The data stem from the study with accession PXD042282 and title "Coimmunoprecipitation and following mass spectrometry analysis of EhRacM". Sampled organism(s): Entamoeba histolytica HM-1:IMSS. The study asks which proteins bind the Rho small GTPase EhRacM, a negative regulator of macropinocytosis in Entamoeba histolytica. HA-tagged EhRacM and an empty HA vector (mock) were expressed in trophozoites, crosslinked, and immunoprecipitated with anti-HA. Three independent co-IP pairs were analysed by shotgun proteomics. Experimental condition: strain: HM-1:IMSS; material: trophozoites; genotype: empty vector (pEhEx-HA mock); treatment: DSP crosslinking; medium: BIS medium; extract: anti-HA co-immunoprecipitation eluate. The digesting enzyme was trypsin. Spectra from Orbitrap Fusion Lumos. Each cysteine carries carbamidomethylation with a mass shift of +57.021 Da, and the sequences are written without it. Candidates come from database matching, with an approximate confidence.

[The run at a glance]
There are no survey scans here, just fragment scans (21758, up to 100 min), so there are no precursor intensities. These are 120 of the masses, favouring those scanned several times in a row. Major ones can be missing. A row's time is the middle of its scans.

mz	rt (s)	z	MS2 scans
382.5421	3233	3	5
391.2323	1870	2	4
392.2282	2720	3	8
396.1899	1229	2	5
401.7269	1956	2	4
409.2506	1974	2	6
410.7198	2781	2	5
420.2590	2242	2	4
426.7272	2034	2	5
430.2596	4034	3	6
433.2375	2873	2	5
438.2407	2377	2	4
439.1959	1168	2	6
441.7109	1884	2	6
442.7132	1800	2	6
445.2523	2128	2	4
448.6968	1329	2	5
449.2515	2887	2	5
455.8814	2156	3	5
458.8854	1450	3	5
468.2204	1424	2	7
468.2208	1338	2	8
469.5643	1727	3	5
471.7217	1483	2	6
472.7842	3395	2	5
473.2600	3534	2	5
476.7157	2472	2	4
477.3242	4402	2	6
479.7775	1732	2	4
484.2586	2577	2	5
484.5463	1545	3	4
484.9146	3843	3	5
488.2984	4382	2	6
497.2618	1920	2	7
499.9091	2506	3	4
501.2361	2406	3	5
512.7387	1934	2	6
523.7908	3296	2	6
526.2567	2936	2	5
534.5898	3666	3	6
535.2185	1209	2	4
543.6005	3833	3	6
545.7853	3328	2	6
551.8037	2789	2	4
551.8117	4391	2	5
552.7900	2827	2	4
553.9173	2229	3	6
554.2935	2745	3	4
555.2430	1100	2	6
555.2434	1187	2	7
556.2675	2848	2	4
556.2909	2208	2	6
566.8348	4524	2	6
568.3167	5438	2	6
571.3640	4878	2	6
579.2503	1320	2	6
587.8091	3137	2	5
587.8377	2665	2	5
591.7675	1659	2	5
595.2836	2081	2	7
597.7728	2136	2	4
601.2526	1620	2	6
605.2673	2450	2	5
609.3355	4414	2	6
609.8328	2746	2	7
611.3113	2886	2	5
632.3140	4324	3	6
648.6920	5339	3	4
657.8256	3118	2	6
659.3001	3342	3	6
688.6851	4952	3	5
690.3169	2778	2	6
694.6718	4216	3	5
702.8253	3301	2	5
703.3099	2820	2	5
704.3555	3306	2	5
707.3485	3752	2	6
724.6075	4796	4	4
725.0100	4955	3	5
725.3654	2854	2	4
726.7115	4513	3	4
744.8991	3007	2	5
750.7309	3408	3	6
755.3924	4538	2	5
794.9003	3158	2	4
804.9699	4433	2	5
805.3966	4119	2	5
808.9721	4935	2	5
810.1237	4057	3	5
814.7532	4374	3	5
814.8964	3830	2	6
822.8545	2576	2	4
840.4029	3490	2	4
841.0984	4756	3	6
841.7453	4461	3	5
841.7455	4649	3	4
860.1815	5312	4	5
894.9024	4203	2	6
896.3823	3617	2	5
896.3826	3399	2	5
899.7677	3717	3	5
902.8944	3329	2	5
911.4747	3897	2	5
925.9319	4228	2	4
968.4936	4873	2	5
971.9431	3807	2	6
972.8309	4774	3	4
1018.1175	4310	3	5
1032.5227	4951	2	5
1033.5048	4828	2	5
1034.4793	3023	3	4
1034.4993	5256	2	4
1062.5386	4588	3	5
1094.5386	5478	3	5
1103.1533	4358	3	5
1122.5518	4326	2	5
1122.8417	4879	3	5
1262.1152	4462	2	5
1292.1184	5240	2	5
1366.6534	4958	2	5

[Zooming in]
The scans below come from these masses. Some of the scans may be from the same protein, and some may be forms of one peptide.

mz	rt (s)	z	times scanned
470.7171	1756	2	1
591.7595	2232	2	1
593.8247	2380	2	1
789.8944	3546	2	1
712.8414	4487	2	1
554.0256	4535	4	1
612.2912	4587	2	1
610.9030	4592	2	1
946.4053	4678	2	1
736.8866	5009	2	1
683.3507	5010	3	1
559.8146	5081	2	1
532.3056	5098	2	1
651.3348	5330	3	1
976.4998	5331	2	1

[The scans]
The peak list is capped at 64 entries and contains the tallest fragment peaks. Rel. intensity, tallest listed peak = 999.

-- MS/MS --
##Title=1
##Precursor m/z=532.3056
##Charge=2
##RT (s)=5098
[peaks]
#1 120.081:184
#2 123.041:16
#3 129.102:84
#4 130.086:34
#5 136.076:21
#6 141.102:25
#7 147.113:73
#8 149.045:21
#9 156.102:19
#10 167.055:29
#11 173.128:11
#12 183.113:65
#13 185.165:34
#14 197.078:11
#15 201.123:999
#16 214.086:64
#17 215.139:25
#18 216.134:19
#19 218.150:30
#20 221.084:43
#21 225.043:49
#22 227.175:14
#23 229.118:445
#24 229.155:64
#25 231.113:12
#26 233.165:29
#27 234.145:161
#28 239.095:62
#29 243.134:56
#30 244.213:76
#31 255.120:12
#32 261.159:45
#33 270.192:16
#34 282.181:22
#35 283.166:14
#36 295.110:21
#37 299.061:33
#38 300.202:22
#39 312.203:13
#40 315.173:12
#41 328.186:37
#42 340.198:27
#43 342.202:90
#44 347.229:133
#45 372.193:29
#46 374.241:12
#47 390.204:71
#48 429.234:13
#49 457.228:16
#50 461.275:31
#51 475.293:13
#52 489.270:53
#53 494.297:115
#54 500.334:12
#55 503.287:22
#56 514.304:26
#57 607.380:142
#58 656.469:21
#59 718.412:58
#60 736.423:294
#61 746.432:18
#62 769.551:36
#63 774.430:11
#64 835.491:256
Sequences that fit:
* DLVELFLSK [secure, 99%]
From: Ankyrin repeat protein, putative (EHI_134800, C4M029)
Marked peaks: F immonium 120.081; y1-18 129.102; y1-17 130.086; y1 147.113; a2 201.123; internal-EL-28 215.139; y2-18 216.134; b2 229.118; internal-LF-28 233.165; y2 234.145; internal-EL 243.134; internal-LF 261.159; b3 328.186; internal-LVE 342.202; y3 347.229; internal-ELF-18 372.193; internal-LFL 374.241; internal-ELF 390.204; a4 429.234; b4 457.228; internal-LFLS 461.275; internal-VELF 489.270; y4 494.297; internal-ELFL 503.287; y5 607.380; y6-18 718.412; y6 736.423; y7 835.491

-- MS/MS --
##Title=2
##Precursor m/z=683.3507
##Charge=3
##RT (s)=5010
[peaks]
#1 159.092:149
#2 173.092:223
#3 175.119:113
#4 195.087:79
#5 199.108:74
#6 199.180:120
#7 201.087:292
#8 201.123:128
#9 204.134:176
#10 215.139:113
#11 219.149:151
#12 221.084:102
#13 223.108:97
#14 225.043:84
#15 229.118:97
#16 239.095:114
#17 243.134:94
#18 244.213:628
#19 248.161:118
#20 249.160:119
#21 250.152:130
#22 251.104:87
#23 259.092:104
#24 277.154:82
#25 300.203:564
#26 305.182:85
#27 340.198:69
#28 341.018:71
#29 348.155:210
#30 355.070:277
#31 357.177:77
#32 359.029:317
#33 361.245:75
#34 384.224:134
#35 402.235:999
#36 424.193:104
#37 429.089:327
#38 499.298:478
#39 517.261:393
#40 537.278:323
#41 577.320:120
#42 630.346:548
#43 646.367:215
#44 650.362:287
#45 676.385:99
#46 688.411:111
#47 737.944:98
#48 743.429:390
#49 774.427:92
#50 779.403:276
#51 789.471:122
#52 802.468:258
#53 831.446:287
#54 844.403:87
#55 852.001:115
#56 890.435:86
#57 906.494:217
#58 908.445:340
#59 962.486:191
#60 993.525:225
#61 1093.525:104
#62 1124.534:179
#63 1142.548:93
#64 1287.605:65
Sequences that fit:
* GHTQLIEEFSYLIDPTGK [secure, 99%]
From: Ras GTPase-activating protein, putative (EHI_010720, C4LYV9)
Marked peaks: b2 195.087; y2 204.134; y3 305.182; y4-18 384.224; y4 402.235; b4 424.193; y5 517.261; b5 537.278; y6 630.346; b6 650.362; y7 743.429; b7 779.403; b8-18 890.435; y8 906.494; b8 908.445; y9 993.525; b10-18 1124.534; b10 1142.548; b11-18 1287.605
Further peaks fit a co-eluting peptide: SGTLEINELMMGQFPGGIR [z=3] - y1 175.119; y5 499.298; y6 646.367; y7 774.427; y8 831.446; b8 844.403; y9 962.486; y10 1093.525

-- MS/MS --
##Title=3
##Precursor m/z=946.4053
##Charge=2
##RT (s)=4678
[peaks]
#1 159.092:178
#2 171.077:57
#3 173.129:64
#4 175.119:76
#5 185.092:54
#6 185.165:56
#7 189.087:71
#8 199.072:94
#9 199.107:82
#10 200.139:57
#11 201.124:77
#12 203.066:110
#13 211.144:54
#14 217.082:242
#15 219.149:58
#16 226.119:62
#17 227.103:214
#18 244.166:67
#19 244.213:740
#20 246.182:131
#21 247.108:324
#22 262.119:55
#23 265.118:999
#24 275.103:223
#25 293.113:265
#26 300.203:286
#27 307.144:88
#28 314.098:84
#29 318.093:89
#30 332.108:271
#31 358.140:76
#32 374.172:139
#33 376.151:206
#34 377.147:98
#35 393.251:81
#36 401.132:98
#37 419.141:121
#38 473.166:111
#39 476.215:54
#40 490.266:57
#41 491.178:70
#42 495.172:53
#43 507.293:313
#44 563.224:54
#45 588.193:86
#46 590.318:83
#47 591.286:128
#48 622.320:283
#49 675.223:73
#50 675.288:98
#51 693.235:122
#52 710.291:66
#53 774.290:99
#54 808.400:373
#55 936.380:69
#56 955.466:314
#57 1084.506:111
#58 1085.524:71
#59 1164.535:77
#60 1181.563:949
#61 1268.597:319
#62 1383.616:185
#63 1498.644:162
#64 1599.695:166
Sequences that fit:
* EYTDDSPEFWDNFVK [secure, 99%]
From: Ras GTPase-activating protein, putative (EHI_010720, C4LYV9)
Marked peaks: W immonium 159.092; internal-SP 185.092; internal-TD-28 189.087; internal-TD-18 199.072; internal-PE-28 199.107; internal-DS 203.066; internal-TD 217.082; internal-PE 227.103; y2 246.182; internal-NF 262.119; a2 265.118; b2-18 275.103; b2 293.113; internal-TDD-18 314.098; internal-DDS 318.093; internal-TDD 332.108; internal-PEF 374.172; b3-18 376.151; internal-DNF 377.147; y3 393.251; internal-TDDS 419.141; internal-DNFV 476.215; y4-17 490.266; b4-18 491.178; internal-YTDD 495.172; y4 507.293; internal-FWDN 563.224; y9^2 591.286; y5 622.320; b6-18 693.235; y6 808.400; y7 955.466; y8 1084.506; y9-17 1164.535; y9 1181.563; y10 1268.597; y11 1383.616; y12 1498.644; y13 1599.695

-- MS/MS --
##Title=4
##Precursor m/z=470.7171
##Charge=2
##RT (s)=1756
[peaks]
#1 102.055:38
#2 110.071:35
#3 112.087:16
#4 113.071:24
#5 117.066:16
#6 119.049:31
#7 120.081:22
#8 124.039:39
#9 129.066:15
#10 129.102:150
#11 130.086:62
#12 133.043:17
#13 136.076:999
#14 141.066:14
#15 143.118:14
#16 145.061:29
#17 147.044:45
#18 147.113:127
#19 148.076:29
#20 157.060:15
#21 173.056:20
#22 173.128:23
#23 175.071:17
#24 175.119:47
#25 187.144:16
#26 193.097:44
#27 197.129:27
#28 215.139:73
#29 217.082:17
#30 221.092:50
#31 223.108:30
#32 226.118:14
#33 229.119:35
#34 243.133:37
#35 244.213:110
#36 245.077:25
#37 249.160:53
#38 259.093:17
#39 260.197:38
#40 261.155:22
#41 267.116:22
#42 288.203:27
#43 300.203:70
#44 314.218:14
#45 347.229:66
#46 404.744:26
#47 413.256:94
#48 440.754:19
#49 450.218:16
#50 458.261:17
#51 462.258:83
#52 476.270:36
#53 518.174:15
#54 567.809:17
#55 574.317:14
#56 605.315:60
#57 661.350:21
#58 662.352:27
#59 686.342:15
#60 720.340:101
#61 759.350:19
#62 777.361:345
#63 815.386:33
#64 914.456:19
Sequences that fit:
* YGDEESLK [secure, 99%]
From: Ras GTPase-activating protein, putative (EHI_010720, C4LYV9)
Marked peaks: E immonium 102.055; y1-18 129.102; y1-17 130.086; Y immonium 136.076; internal-GD-28 145.061; y1 147.113; internal-GD 173.056; a2 193.097; internal-ES 217.082; b2 221.092; internal-DE 245.077; internal-EE 259.093; y2 260.197; y3 347.229; y4-18 458.261; y4 476.270; y5 605.315; y6 720.340; y7-18 759.350; y7 777.361

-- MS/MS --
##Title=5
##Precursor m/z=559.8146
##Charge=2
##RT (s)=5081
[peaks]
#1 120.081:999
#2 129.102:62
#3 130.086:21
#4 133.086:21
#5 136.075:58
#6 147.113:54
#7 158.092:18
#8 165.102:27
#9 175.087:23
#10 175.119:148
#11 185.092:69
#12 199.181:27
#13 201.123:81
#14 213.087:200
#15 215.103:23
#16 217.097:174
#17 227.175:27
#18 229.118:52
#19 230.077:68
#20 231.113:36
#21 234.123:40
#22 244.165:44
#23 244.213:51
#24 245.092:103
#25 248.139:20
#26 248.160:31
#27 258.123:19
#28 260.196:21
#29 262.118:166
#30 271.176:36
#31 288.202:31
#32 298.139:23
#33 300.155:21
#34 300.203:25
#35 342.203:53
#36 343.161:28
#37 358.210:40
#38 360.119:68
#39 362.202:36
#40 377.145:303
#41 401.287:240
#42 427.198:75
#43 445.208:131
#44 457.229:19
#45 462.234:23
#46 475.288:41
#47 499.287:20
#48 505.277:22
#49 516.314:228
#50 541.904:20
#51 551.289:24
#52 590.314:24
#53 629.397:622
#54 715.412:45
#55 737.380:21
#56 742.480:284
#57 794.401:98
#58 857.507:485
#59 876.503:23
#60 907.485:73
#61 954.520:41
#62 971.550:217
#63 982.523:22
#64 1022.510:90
Sequences that fit:
* FNDILDLLR [secure, 99%]
From: Rho guanine nucleotide exchange factor, putative (EHI_078740, C4M4E9)
Marked peaks: F immonium 120.081; y1-17 158.092; y1 175.119; internal-IL-28 199.181; internal-DI-28 201.123; internal-IL 227.175; internal-DI 229.118; internal-ND 230.077; a2 234.123; b2-17 245.092; b2 262.118; y2-17 271.176; y2 288.202; internal-DIL 342.203; internal-NDI 343.161; b3-17 360.119; b3 377.145; y3 401.287; internal-DILD 457.229; y4-17 499.287; y4 516.314; y5 629.397; y6 742.480; y7 857.507; y8-17 954.520; y8 971.550

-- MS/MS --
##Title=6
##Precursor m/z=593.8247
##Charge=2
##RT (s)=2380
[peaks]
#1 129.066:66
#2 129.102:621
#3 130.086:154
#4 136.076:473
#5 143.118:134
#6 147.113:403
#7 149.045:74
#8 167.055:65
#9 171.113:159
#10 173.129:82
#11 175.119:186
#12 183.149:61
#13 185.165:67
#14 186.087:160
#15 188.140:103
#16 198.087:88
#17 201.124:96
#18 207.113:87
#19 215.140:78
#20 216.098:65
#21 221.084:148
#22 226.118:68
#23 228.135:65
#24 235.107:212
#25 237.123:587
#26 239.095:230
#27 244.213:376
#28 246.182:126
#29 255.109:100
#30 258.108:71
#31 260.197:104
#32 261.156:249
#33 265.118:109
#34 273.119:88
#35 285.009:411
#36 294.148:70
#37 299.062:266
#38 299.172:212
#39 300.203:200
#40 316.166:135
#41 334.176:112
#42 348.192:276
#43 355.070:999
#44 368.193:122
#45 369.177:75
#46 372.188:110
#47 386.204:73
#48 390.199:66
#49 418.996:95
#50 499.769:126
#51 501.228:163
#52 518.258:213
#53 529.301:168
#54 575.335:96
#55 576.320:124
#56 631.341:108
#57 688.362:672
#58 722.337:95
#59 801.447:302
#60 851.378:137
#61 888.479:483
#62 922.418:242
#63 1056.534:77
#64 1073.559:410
Sequences that fit:
* IGQSLGIQENK [secure, 99%]
From: Ras GTPase-activating protein, putative (EHI_010720, C4LYV9)
Marked peaks: y1-18 129.102; y1-17 130.086; a2 143.118; y1 147.113; b2 171.113; internal-GQS-18 255.109; y2 261.156; internal-GQS 273.119; b3 299.172; b4-18 368.193; b4-17 369.177; y3-18 372.188; b4 386.204; y3 390.199; y9-18^2 499.769; y4-17 501.228; y4 518.258; y5 631.341; y6 688.362; y7 801.447; y8 888.479; y10-17 1056.534; y10 1073.559

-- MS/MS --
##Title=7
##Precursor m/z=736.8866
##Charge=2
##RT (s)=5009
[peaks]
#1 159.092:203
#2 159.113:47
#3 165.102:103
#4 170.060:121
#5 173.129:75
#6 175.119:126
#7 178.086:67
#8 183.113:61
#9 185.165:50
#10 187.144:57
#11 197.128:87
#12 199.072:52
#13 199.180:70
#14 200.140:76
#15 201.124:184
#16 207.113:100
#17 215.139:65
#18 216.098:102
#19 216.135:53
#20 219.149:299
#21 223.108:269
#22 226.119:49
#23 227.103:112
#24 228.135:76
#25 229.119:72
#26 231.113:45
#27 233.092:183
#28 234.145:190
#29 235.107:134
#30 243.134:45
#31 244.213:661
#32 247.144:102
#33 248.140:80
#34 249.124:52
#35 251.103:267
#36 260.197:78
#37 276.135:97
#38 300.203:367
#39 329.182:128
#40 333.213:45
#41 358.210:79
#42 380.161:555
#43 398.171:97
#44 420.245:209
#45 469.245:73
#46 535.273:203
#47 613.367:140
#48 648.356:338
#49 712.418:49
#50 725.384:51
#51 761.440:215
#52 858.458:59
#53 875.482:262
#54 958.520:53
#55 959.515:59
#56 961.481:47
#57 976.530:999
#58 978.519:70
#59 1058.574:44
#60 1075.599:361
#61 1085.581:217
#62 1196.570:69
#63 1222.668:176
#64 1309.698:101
Sequences that fit:
* YSFVTNLLDSVSK [secure, 99%]
From: Ras GTPase-activating protein, putative (EHI_010720, C4LYV9)
Marked peaks: internal-VT-28 173.129; internal-VT-18 183.113; internal-NL-28 200.140; internal-VT 201.124; internal-SF-28 207.113; internal-TN 216.098; y2-18 216.135; internal-FV-28 219.149; a2 223.108; internal-NL 228.135; internal-LD 229.119; b2-18 233.092; y2 234.145; internal-SF 235.107; internal-FV 247.144; b2 251.103; internal-TNL 329.182; y3 333.213; b3-18 380.161; b3 398.171; y4 420.245; y5 535.273; y6 648.356; y7 761.440; y8-17 858.458; y8 875.482; y9-18 958.520; y9-18 isotope 959.515; y9 976.530; y10-17 1058.574; y10 1075.599; y11 1222.668; y12 1309.698

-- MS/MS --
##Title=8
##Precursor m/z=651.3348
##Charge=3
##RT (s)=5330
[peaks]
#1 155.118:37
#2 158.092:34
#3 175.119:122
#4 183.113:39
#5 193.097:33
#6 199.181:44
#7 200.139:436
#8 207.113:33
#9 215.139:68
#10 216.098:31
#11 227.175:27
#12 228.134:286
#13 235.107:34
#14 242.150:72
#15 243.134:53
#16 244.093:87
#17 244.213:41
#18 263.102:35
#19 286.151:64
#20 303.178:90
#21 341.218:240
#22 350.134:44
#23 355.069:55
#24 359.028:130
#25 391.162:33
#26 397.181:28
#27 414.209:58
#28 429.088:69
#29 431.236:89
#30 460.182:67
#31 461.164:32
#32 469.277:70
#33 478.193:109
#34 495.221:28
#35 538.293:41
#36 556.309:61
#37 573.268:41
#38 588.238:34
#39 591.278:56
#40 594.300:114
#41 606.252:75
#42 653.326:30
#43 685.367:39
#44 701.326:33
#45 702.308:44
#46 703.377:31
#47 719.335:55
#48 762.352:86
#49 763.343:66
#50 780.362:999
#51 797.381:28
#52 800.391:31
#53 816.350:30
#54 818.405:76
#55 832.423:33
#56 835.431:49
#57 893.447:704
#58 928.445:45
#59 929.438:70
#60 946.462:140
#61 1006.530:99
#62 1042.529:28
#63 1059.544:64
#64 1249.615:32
Sequences that fit:
* NLIQSFDQIIEGYQQR [secure, 99%]
From: Ras GTPase-activating protein, putative (EHI_010720, C4LYV9)
Marked peaks: y1-17 158.092; y1 175.119; internal-LI-28 199.181; a2 200.139; internal-SF-28 207.113; internal-IE-28 215.139; internal-QS 216.098; internal-LI 227.175; b2 228.134; internal-SF 235.107; internal-IQ 242.150; internal-IE 243.134; internal-DQ 244.093; internal-FD 263.102; y2-17 286.151; y2 303.178; b3 341.218; internal-SFD 350.134; internal-FDQ 391.162; y3-17 414.209; y3 431.236; b4 469.277; internal-QSFD 478.193; b5-18 538.293; b5 556.309; y4 594.300; b6-18 685.367; b6 703.377; y6-18 762.352; y6-17 763.343; y6 780.362; y13-18^2 797.381; b7-18 800.391; b7 818.405; y7 893.447; b8-18 928.445; b8-17 929.438; b8 946.462; y8 1006.530; b9-17 1042.529; b9 1059.544; y10 1249.615

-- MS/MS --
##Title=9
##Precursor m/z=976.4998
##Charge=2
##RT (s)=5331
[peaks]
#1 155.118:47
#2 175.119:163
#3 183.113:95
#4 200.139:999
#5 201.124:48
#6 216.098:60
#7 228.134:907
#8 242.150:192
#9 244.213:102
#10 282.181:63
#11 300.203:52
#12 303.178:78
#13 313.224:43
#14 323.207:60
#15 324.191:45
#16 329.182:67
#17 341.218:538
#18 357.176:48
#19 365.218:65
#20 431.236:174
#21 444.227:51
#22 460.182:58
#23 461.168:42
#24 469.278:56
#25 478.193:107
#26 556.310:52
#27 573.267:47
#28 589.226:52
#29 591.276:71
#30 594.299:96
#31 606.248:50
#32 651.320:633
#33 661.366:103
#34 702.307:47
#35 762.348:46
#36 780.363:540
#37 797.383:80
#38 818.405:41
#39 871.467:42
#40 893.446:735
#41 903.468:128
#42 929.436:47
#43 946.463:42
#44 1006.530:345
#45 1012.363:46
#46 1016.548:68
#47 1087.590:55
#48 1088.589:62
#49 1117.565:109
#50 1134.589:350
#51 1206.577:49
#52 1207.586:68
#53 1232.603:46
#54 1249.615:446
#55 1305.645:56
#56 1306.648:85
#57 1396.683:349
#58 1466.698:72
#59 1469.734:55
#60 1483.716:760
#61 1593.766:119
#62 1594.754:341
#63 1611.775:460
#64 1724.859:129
Same neutral mass as scan 8, in a different charge state and at about the same time. Recurring here: scan 8's y1, y2, y3, y4, y6, y7, y8 and y10.
Sequences that fit:
* NLIQSFDQIIEGYQQR [secure, 99%]
From: Ras GTPase-activating protein, putative (EHI_010720, C4LYV9)
Marked peaks: y1 175.119; a2 200.139; internal-QS 216.098; b2 228.134; internal-IQ 242.150; y2 303.178; a3 313.224; b3-18 323.207; b3-17 324.191; internal-IQS 329.182; b3 341.218; internal-DQI 357.176; y3 431.236; b4 469.278; internal-QSFD 478.193; b5 556.310; y4 594.299; y5 651.320; y6-18 762.348; y6 780.363; y13-18^2 797.383; b7 818.405; y7 893.446; b8-17 929.436; b8 946.463; y8 1006.530; y9-17 1117.565; y9 1134.589; y10 1249.615; y11 1396.683; y12-17 1466.698; y12 1483.716; y13-18 1593.766; y13-17 1594.754; y13 1611.775; y14 1724.859

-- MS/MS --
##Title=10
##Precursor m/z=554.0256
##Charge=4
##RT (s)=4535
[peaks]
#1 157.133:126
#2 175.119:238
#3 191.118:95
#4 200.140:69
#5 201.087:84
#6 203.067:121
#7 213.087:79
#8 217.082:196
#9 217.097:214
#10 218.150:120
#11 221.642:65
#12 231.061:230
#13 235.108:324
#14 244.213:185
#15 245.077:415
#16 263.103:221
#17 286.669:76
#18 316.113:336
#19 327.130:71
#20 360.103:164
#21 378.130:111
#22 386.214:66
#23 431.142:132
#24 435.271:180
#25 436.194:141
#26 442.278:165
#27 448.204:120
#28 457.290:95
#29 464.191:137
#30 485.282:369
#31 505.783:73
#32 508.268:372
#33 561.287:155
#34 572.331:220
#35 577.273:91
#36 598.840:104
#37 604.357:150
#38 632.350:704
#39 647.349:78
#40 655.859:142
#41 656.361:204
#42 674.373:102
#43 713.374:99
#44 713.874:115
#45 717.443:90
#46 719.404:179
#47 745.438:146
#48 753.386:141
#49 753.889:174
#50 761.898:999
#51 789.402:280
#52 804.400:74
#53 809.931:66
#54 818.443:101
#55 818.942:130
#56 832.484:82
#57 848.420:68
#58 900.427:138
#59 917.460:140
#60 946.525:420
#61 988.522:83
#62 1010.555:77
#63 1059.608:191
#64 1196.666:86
Sequences that fit:
* FDDEALPDNHINLFHFIR [secure, 99%]
From: Ankyrin repeat protein, putative (EHI_134800, C4M029)
Marked peaks: y1 175.119; a2 235.108; b2 263.103; y4^2 286.669; internal-DEA 316.113; internal-PDN 327.130; internal-DDE 360.103; b3 378.130; internal-DDEA 431.142; y3 435.271; internal-PDNH 464.191; y12^3 508.268; y4 572.331; internal-PDNHI 577.273; y9^2 598.840; y10-17^2 647.349; y10^2 655.859; y10^2 isotope 656.361; y11^2 713.374; y11^2 isotope 713.874; y5 719.404; y12-17^2 753.386; y12-17^2 isotope 753.889; y12^2 761.898; y13-17^2 809.931; y13^2 818.443; y13^2 isotope 818.942; y6 832.484; y7 946.525; y8 1059.608; y9 1196.666
Further peaks fit a co-eluting peptide: RGTAVFLQDILDDAK [z=3] - y2 218.150; b4 386.214; y4 448.204; b5 485.282; y5 561.287; b6 632.350; y6 674.373; b7 745.438; y7 789.402; y8 917.460; b9 988.522

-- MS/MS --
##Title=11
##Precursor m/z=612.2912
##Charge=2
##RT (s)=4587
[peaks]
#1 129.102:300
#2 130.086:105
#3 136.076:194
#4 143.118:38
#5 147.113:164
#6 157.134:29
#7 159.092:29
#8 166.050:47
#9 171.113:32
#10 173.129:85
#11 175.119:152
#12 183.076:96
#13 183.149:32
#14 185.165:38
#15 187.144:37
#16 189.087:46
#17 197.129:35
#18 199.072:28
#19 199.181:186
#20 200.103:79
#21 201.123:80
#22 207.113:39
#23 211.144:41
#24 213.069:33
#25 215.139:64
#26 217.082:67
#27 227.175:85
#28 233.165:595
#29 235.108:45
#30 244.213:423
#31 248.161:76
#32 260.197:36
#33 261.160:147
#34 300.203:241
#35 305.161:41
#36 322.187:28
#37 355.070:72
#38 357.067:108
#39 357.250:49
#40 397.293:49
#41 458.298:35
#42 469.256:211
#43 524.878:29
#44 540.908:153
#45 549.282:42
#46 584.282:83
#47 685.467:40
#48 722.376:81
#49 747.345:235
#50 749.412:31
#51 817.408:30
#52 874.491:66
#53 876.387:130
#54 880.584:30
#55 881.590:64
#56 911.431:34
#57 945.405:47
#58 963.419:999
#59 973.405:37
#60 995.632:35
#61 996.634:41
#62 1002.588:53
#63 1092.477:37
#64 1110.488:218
Sequences that fit:
* LFSEYDFFR [secure, 99%]
From: Rab GTPase activating protein, putative (EHI_169850, C4M1A8)
Marked peaks: Y immonium 136.076; y1 175.119; internal-SE-28 189.087; internal-SE-18 199.072; internal-FS-28 207.113; internal-SE 217.082; a2 233.165; internal-FS 235.108; b2 261.160; y2-17 305.161; y2 322.187; y3 469.256; y4 584.282; y5 747.345; y6 876.387; y7-18 945.405; y7 963.419; y8-18 1092.477; y8 1110.488

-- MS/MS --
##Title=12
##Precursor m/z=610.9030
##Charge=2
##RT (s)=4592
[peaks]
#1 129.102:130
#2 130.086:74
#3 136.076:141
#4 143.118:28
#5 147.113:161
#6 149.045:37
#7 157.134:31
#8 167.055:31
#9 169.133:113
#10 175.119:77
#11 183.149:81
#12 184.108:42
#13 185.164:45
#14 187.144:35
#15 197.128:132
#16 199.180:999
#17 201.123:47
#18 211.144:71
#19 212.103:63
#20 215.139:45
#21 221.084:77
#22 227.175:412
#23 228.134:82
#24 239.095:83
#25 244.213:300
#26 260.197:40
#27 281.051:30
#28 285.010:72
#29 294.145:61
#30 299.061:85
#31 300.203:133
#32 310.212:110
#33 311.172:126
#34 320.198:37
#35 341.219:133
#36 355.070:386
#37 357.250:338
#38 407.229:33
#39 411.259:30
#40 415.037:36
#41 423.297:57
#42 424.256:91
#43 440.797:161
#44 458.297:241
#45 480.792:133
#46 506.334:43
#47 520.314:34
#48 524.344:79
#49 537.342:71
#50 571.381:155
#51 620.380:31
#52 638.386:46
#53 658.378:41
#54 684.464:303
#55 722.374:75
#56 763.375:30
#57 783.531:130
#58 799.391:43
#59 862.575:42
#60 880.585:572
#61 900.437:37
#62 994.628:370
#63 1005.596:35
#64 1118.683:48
Sequences that fit:
* LINPVLLTPLK [secure, 99%]
From: Ras GTPase-activating protein, putative (EHI_010720, C4LYV9)
Marked peaks: y1-18 129.102; y1-17 130.086; y1 147.113; internal-PV-28 169.133; internal-PL-28 183.149; internal-NP-28 184.108; internal-LT-28 187.144; internal-PV 197.128; a2 199.180; internal-PL 211.144; internal-NP 212.103; internal-LT 215.139; b2 227.175; internal-IN 228.134; y2 260.197; internal-PVL 310.212; internal-NPV 311.172; b3 341.219; y3 357.250; internal-PVLL 423.297; internal-INPV 424.256; y8^2 440.797; y4 458.297; b5-17 520.314; internal-PVLLT 524.344; b5 537.342; y5 571.381; y6 684.464; y7 783.531; y8-18 862.575; y8 880.585; y9 994.628

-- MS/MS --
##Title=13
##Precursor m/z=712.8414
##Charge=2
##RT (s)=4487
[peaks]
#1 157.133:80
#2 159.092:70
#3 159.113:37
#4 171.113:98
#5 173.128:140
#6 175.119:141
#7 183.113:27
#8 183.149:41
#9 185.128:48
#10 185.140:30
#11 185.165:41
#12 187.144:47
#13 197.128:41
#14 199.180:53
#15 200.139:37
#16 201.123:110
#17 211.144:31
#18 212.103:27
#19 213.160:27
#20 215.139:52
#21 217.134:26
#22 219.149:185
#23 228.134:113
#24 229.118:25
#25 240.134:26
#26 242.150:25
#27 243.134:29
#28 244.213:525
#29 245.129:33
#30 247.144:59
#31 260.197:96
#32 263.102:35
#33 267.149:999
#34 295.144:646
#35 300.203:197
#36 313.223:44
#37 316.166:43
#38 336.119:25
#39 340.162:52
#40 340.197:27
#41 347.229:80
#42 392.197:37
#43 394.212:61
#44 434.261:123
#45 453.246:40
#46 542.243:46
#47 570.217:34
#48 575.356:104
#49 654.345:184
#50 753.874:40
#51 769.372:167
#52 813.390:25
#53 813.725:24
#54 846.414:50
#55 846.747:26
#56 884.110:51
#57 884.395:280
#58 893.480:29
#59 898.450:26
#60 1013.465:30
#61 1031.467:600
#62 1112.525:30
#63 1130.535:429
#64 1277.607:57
Sequences that fit:
* FFVFDDGYSSLK [secure, 99%]
From: Rab GTPase activating protein, putative (EHI_169850, C4M1A8)
Marked peaks: internal-SL-28 173.128; internal-SL-18 183.113; internal-SL 201.123; internal-FV-28 219.149; internal-FV 247.144; y2 260.197; internal-FD 263.102; a2 267.149; b2 295.144; internal-DGY 336.119; y3 347.229; b3 394.212; y4 434.261; y6 654.345; y7 769.372; y8 884.395; y9-18 1013.465; y9 1031.467; y10-18 1112.525; y10 1130.535; y11 1277.607

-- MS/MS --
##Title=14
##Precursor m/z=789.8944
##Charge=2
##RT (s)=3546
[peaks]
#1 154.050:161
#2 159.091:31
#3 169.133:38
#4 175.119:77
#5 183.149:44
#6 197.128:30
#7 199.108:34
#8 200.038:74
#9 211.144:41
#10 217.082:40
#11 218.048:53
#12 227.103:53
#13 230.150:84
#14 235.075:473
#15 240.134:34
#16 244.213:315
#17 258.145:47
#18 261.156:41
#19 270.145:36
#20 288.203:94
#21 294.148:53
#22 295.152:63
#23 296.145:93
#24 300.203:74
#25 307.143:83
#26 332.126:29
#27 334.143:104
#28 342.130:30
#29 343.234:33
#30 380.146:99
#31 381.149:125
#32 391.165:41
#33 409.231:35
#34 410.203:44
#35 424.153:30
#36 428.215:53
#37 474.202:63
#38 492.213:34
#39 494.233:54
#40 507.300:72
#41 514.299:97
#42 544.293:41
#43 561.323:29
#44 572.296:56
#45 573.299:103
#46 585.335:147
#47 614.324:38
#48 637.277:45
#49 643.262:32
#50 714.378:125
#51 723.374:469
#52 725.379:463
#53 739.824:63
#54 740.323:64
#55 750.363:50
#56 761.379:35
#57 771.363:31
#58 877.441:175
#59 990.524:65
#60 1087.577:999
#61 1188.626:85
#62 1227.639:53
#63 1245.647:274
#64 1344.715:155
Sequences that fit:
* SM[Oxidation]VGTPLYEAPEIR [secure, 99%]
From: Protein kinase domain containing protein (EHI_111230, C4M5H2)
Marked peaks: y1 175.119; internal-PL-28 183.149; internal-TP 199.108; internal-PL 211.144; internal-PE 227.103; b2 235.075; internal-VGT-18 240.134; internal-VGT 258.145; b3-64 270.145; y2 288.203; b3 334.143; b4 391.165; b5-64 428.215; b5-18 474.202; b5 492.213; y4 514.299; y9^2 544.293; y5 585.335; y11-18^2 614.324; y6 714.378; y7 877.441; y8 990.524; y9 1087.577; y10 1188.626; y11-18 1227.639; y11 1245.647; y12 1344.715

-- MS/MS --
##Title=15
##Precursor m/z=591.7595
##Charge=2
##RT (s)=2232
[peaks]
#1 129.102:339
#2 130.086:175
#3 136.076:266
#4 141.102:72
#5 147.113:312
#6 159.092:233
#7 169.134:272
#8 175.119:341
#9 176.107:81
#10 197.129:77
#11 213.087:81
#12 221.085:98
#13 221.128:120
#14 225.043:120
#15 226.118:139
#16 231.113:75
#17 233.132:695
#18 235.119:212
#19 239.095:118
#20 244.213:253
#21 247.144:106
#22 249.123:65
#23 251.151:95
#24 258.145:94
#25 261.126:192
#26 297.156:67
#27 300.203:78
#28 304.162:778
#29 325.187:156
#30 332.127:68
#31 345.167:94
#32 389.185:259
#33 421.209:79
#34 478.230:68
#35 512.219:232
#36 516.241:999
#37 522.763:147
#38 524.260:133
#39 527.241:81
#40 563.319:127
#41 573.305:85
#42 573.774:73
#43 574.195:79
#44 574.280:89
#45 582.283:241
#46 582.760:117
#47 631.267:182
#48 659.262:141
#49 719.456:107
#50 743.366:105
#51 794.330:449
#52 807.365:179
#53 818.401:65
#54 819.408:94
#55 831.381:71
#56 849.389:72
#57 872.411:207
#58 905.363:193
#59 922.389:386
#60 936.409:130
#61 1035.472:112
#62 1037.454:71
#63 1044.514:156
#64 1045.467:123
Sequences that fit:
* M[Oxidation]LQYDPDER [secure, 99%]
From: Protein kinase domain containing protein (EHI_111230, C4M5H2)
Marked peaks: Y immonium 136.076; y1 175.119; b2-64 197.129; internal-DP 213.087; a2 233.132; b2 261.126; y2 304.162; b3-64 325.187; b3 389.185; y4 516.241; y5 631.267; y6 794.330; y7-17 905.363; y7 922.389; y8 1035.472

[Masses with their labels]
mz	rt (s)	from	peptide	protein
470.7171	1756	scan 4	YGDEESLK	Ras GTPase-activating protein, putative (C4LYV9)
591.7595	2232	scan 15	M[Oxidation]LQYDPDER	Protein kinase domain containing protein (C4M5H2)
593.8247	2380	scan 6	IGQSLGIQENK	Ras GTPase-activating protein, putative (C4LYV9)
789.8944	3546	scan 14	SM[Oxidation]VGTPLYEAPEIR	Protein kinase domain containing protein (C4M5H2)
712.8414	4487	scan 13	FFVFDDGYSSLK	Rab GTPase activating protein, putative (C4M1A8)
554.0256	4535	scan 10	FDDEALPDNHINLFHFIR	Ankyrin repeat protein, putative (C4M029)
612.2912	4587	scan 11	LFSEYDFFR	Rab GTPase activating protein, putative (C4M1A8)
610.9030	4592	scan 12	LINPVLLTPLK	Ras GTPase-activating protein, putative (C4LYV9)
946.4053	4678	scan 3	EYTDDSPEFWDNFVK	Ras GTPase-activating protein, putative (C4LYV9)
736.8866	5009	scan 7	YSFVTNLLDSVSK	Ras GTPase-activating protein, putative (C4LYV9)
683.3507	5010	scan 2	GHTQLIEEFSYLIDPTGK	Ras GTPase-activating protein, putative (C4LYV9)
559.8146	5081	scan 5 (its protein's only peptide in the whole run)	FNDILDLLR	Rho guanine nucleotide exchange factor, putative (C4M4E9) (rests on one peptide)
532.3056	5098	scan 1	DLVELFLSK	Ankyrin repeat protein, putative (C4M029)
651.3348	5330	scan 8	NLIQSFDQIIEGYQQR	Ras GTPase-activating protein, putative (C4LYV9)
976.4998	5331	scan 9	NLIQSFDQIIEGYQQR	Ras GTPase-activating protein, putative (C4LYV9)

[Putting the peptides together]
- Scans 1 and 10: 2 peptides of Ankyrin repeat protein, putative (EHI_134800, C4M029). These scans cover residues 5-22 and 136-144 of its 248 residues.
- Scans 2, 3, 4, 6, 7, 8, 9 and 12: 7 peptides of Ras GTPase-activating protein, putative (EHI_010720, C4LYV9). These scans cover residues 34-48, 174-181, 191-201, 251-263, 314-342 and 358-373 of its 439 residues.
- Scans 11 and 13: 2 peptides of Rab GTPase activating protein, putative (EHI_169850, C4M1A8). These scans cover residues 18-29 and 132-140 of its 517 residues.
- Scans 14 and 15: 2 peptides of Protein kinase domain containing protein (EHI_111230, C4M5H2). These scans cover residues 260-268 and 464-477 of its 581 residues.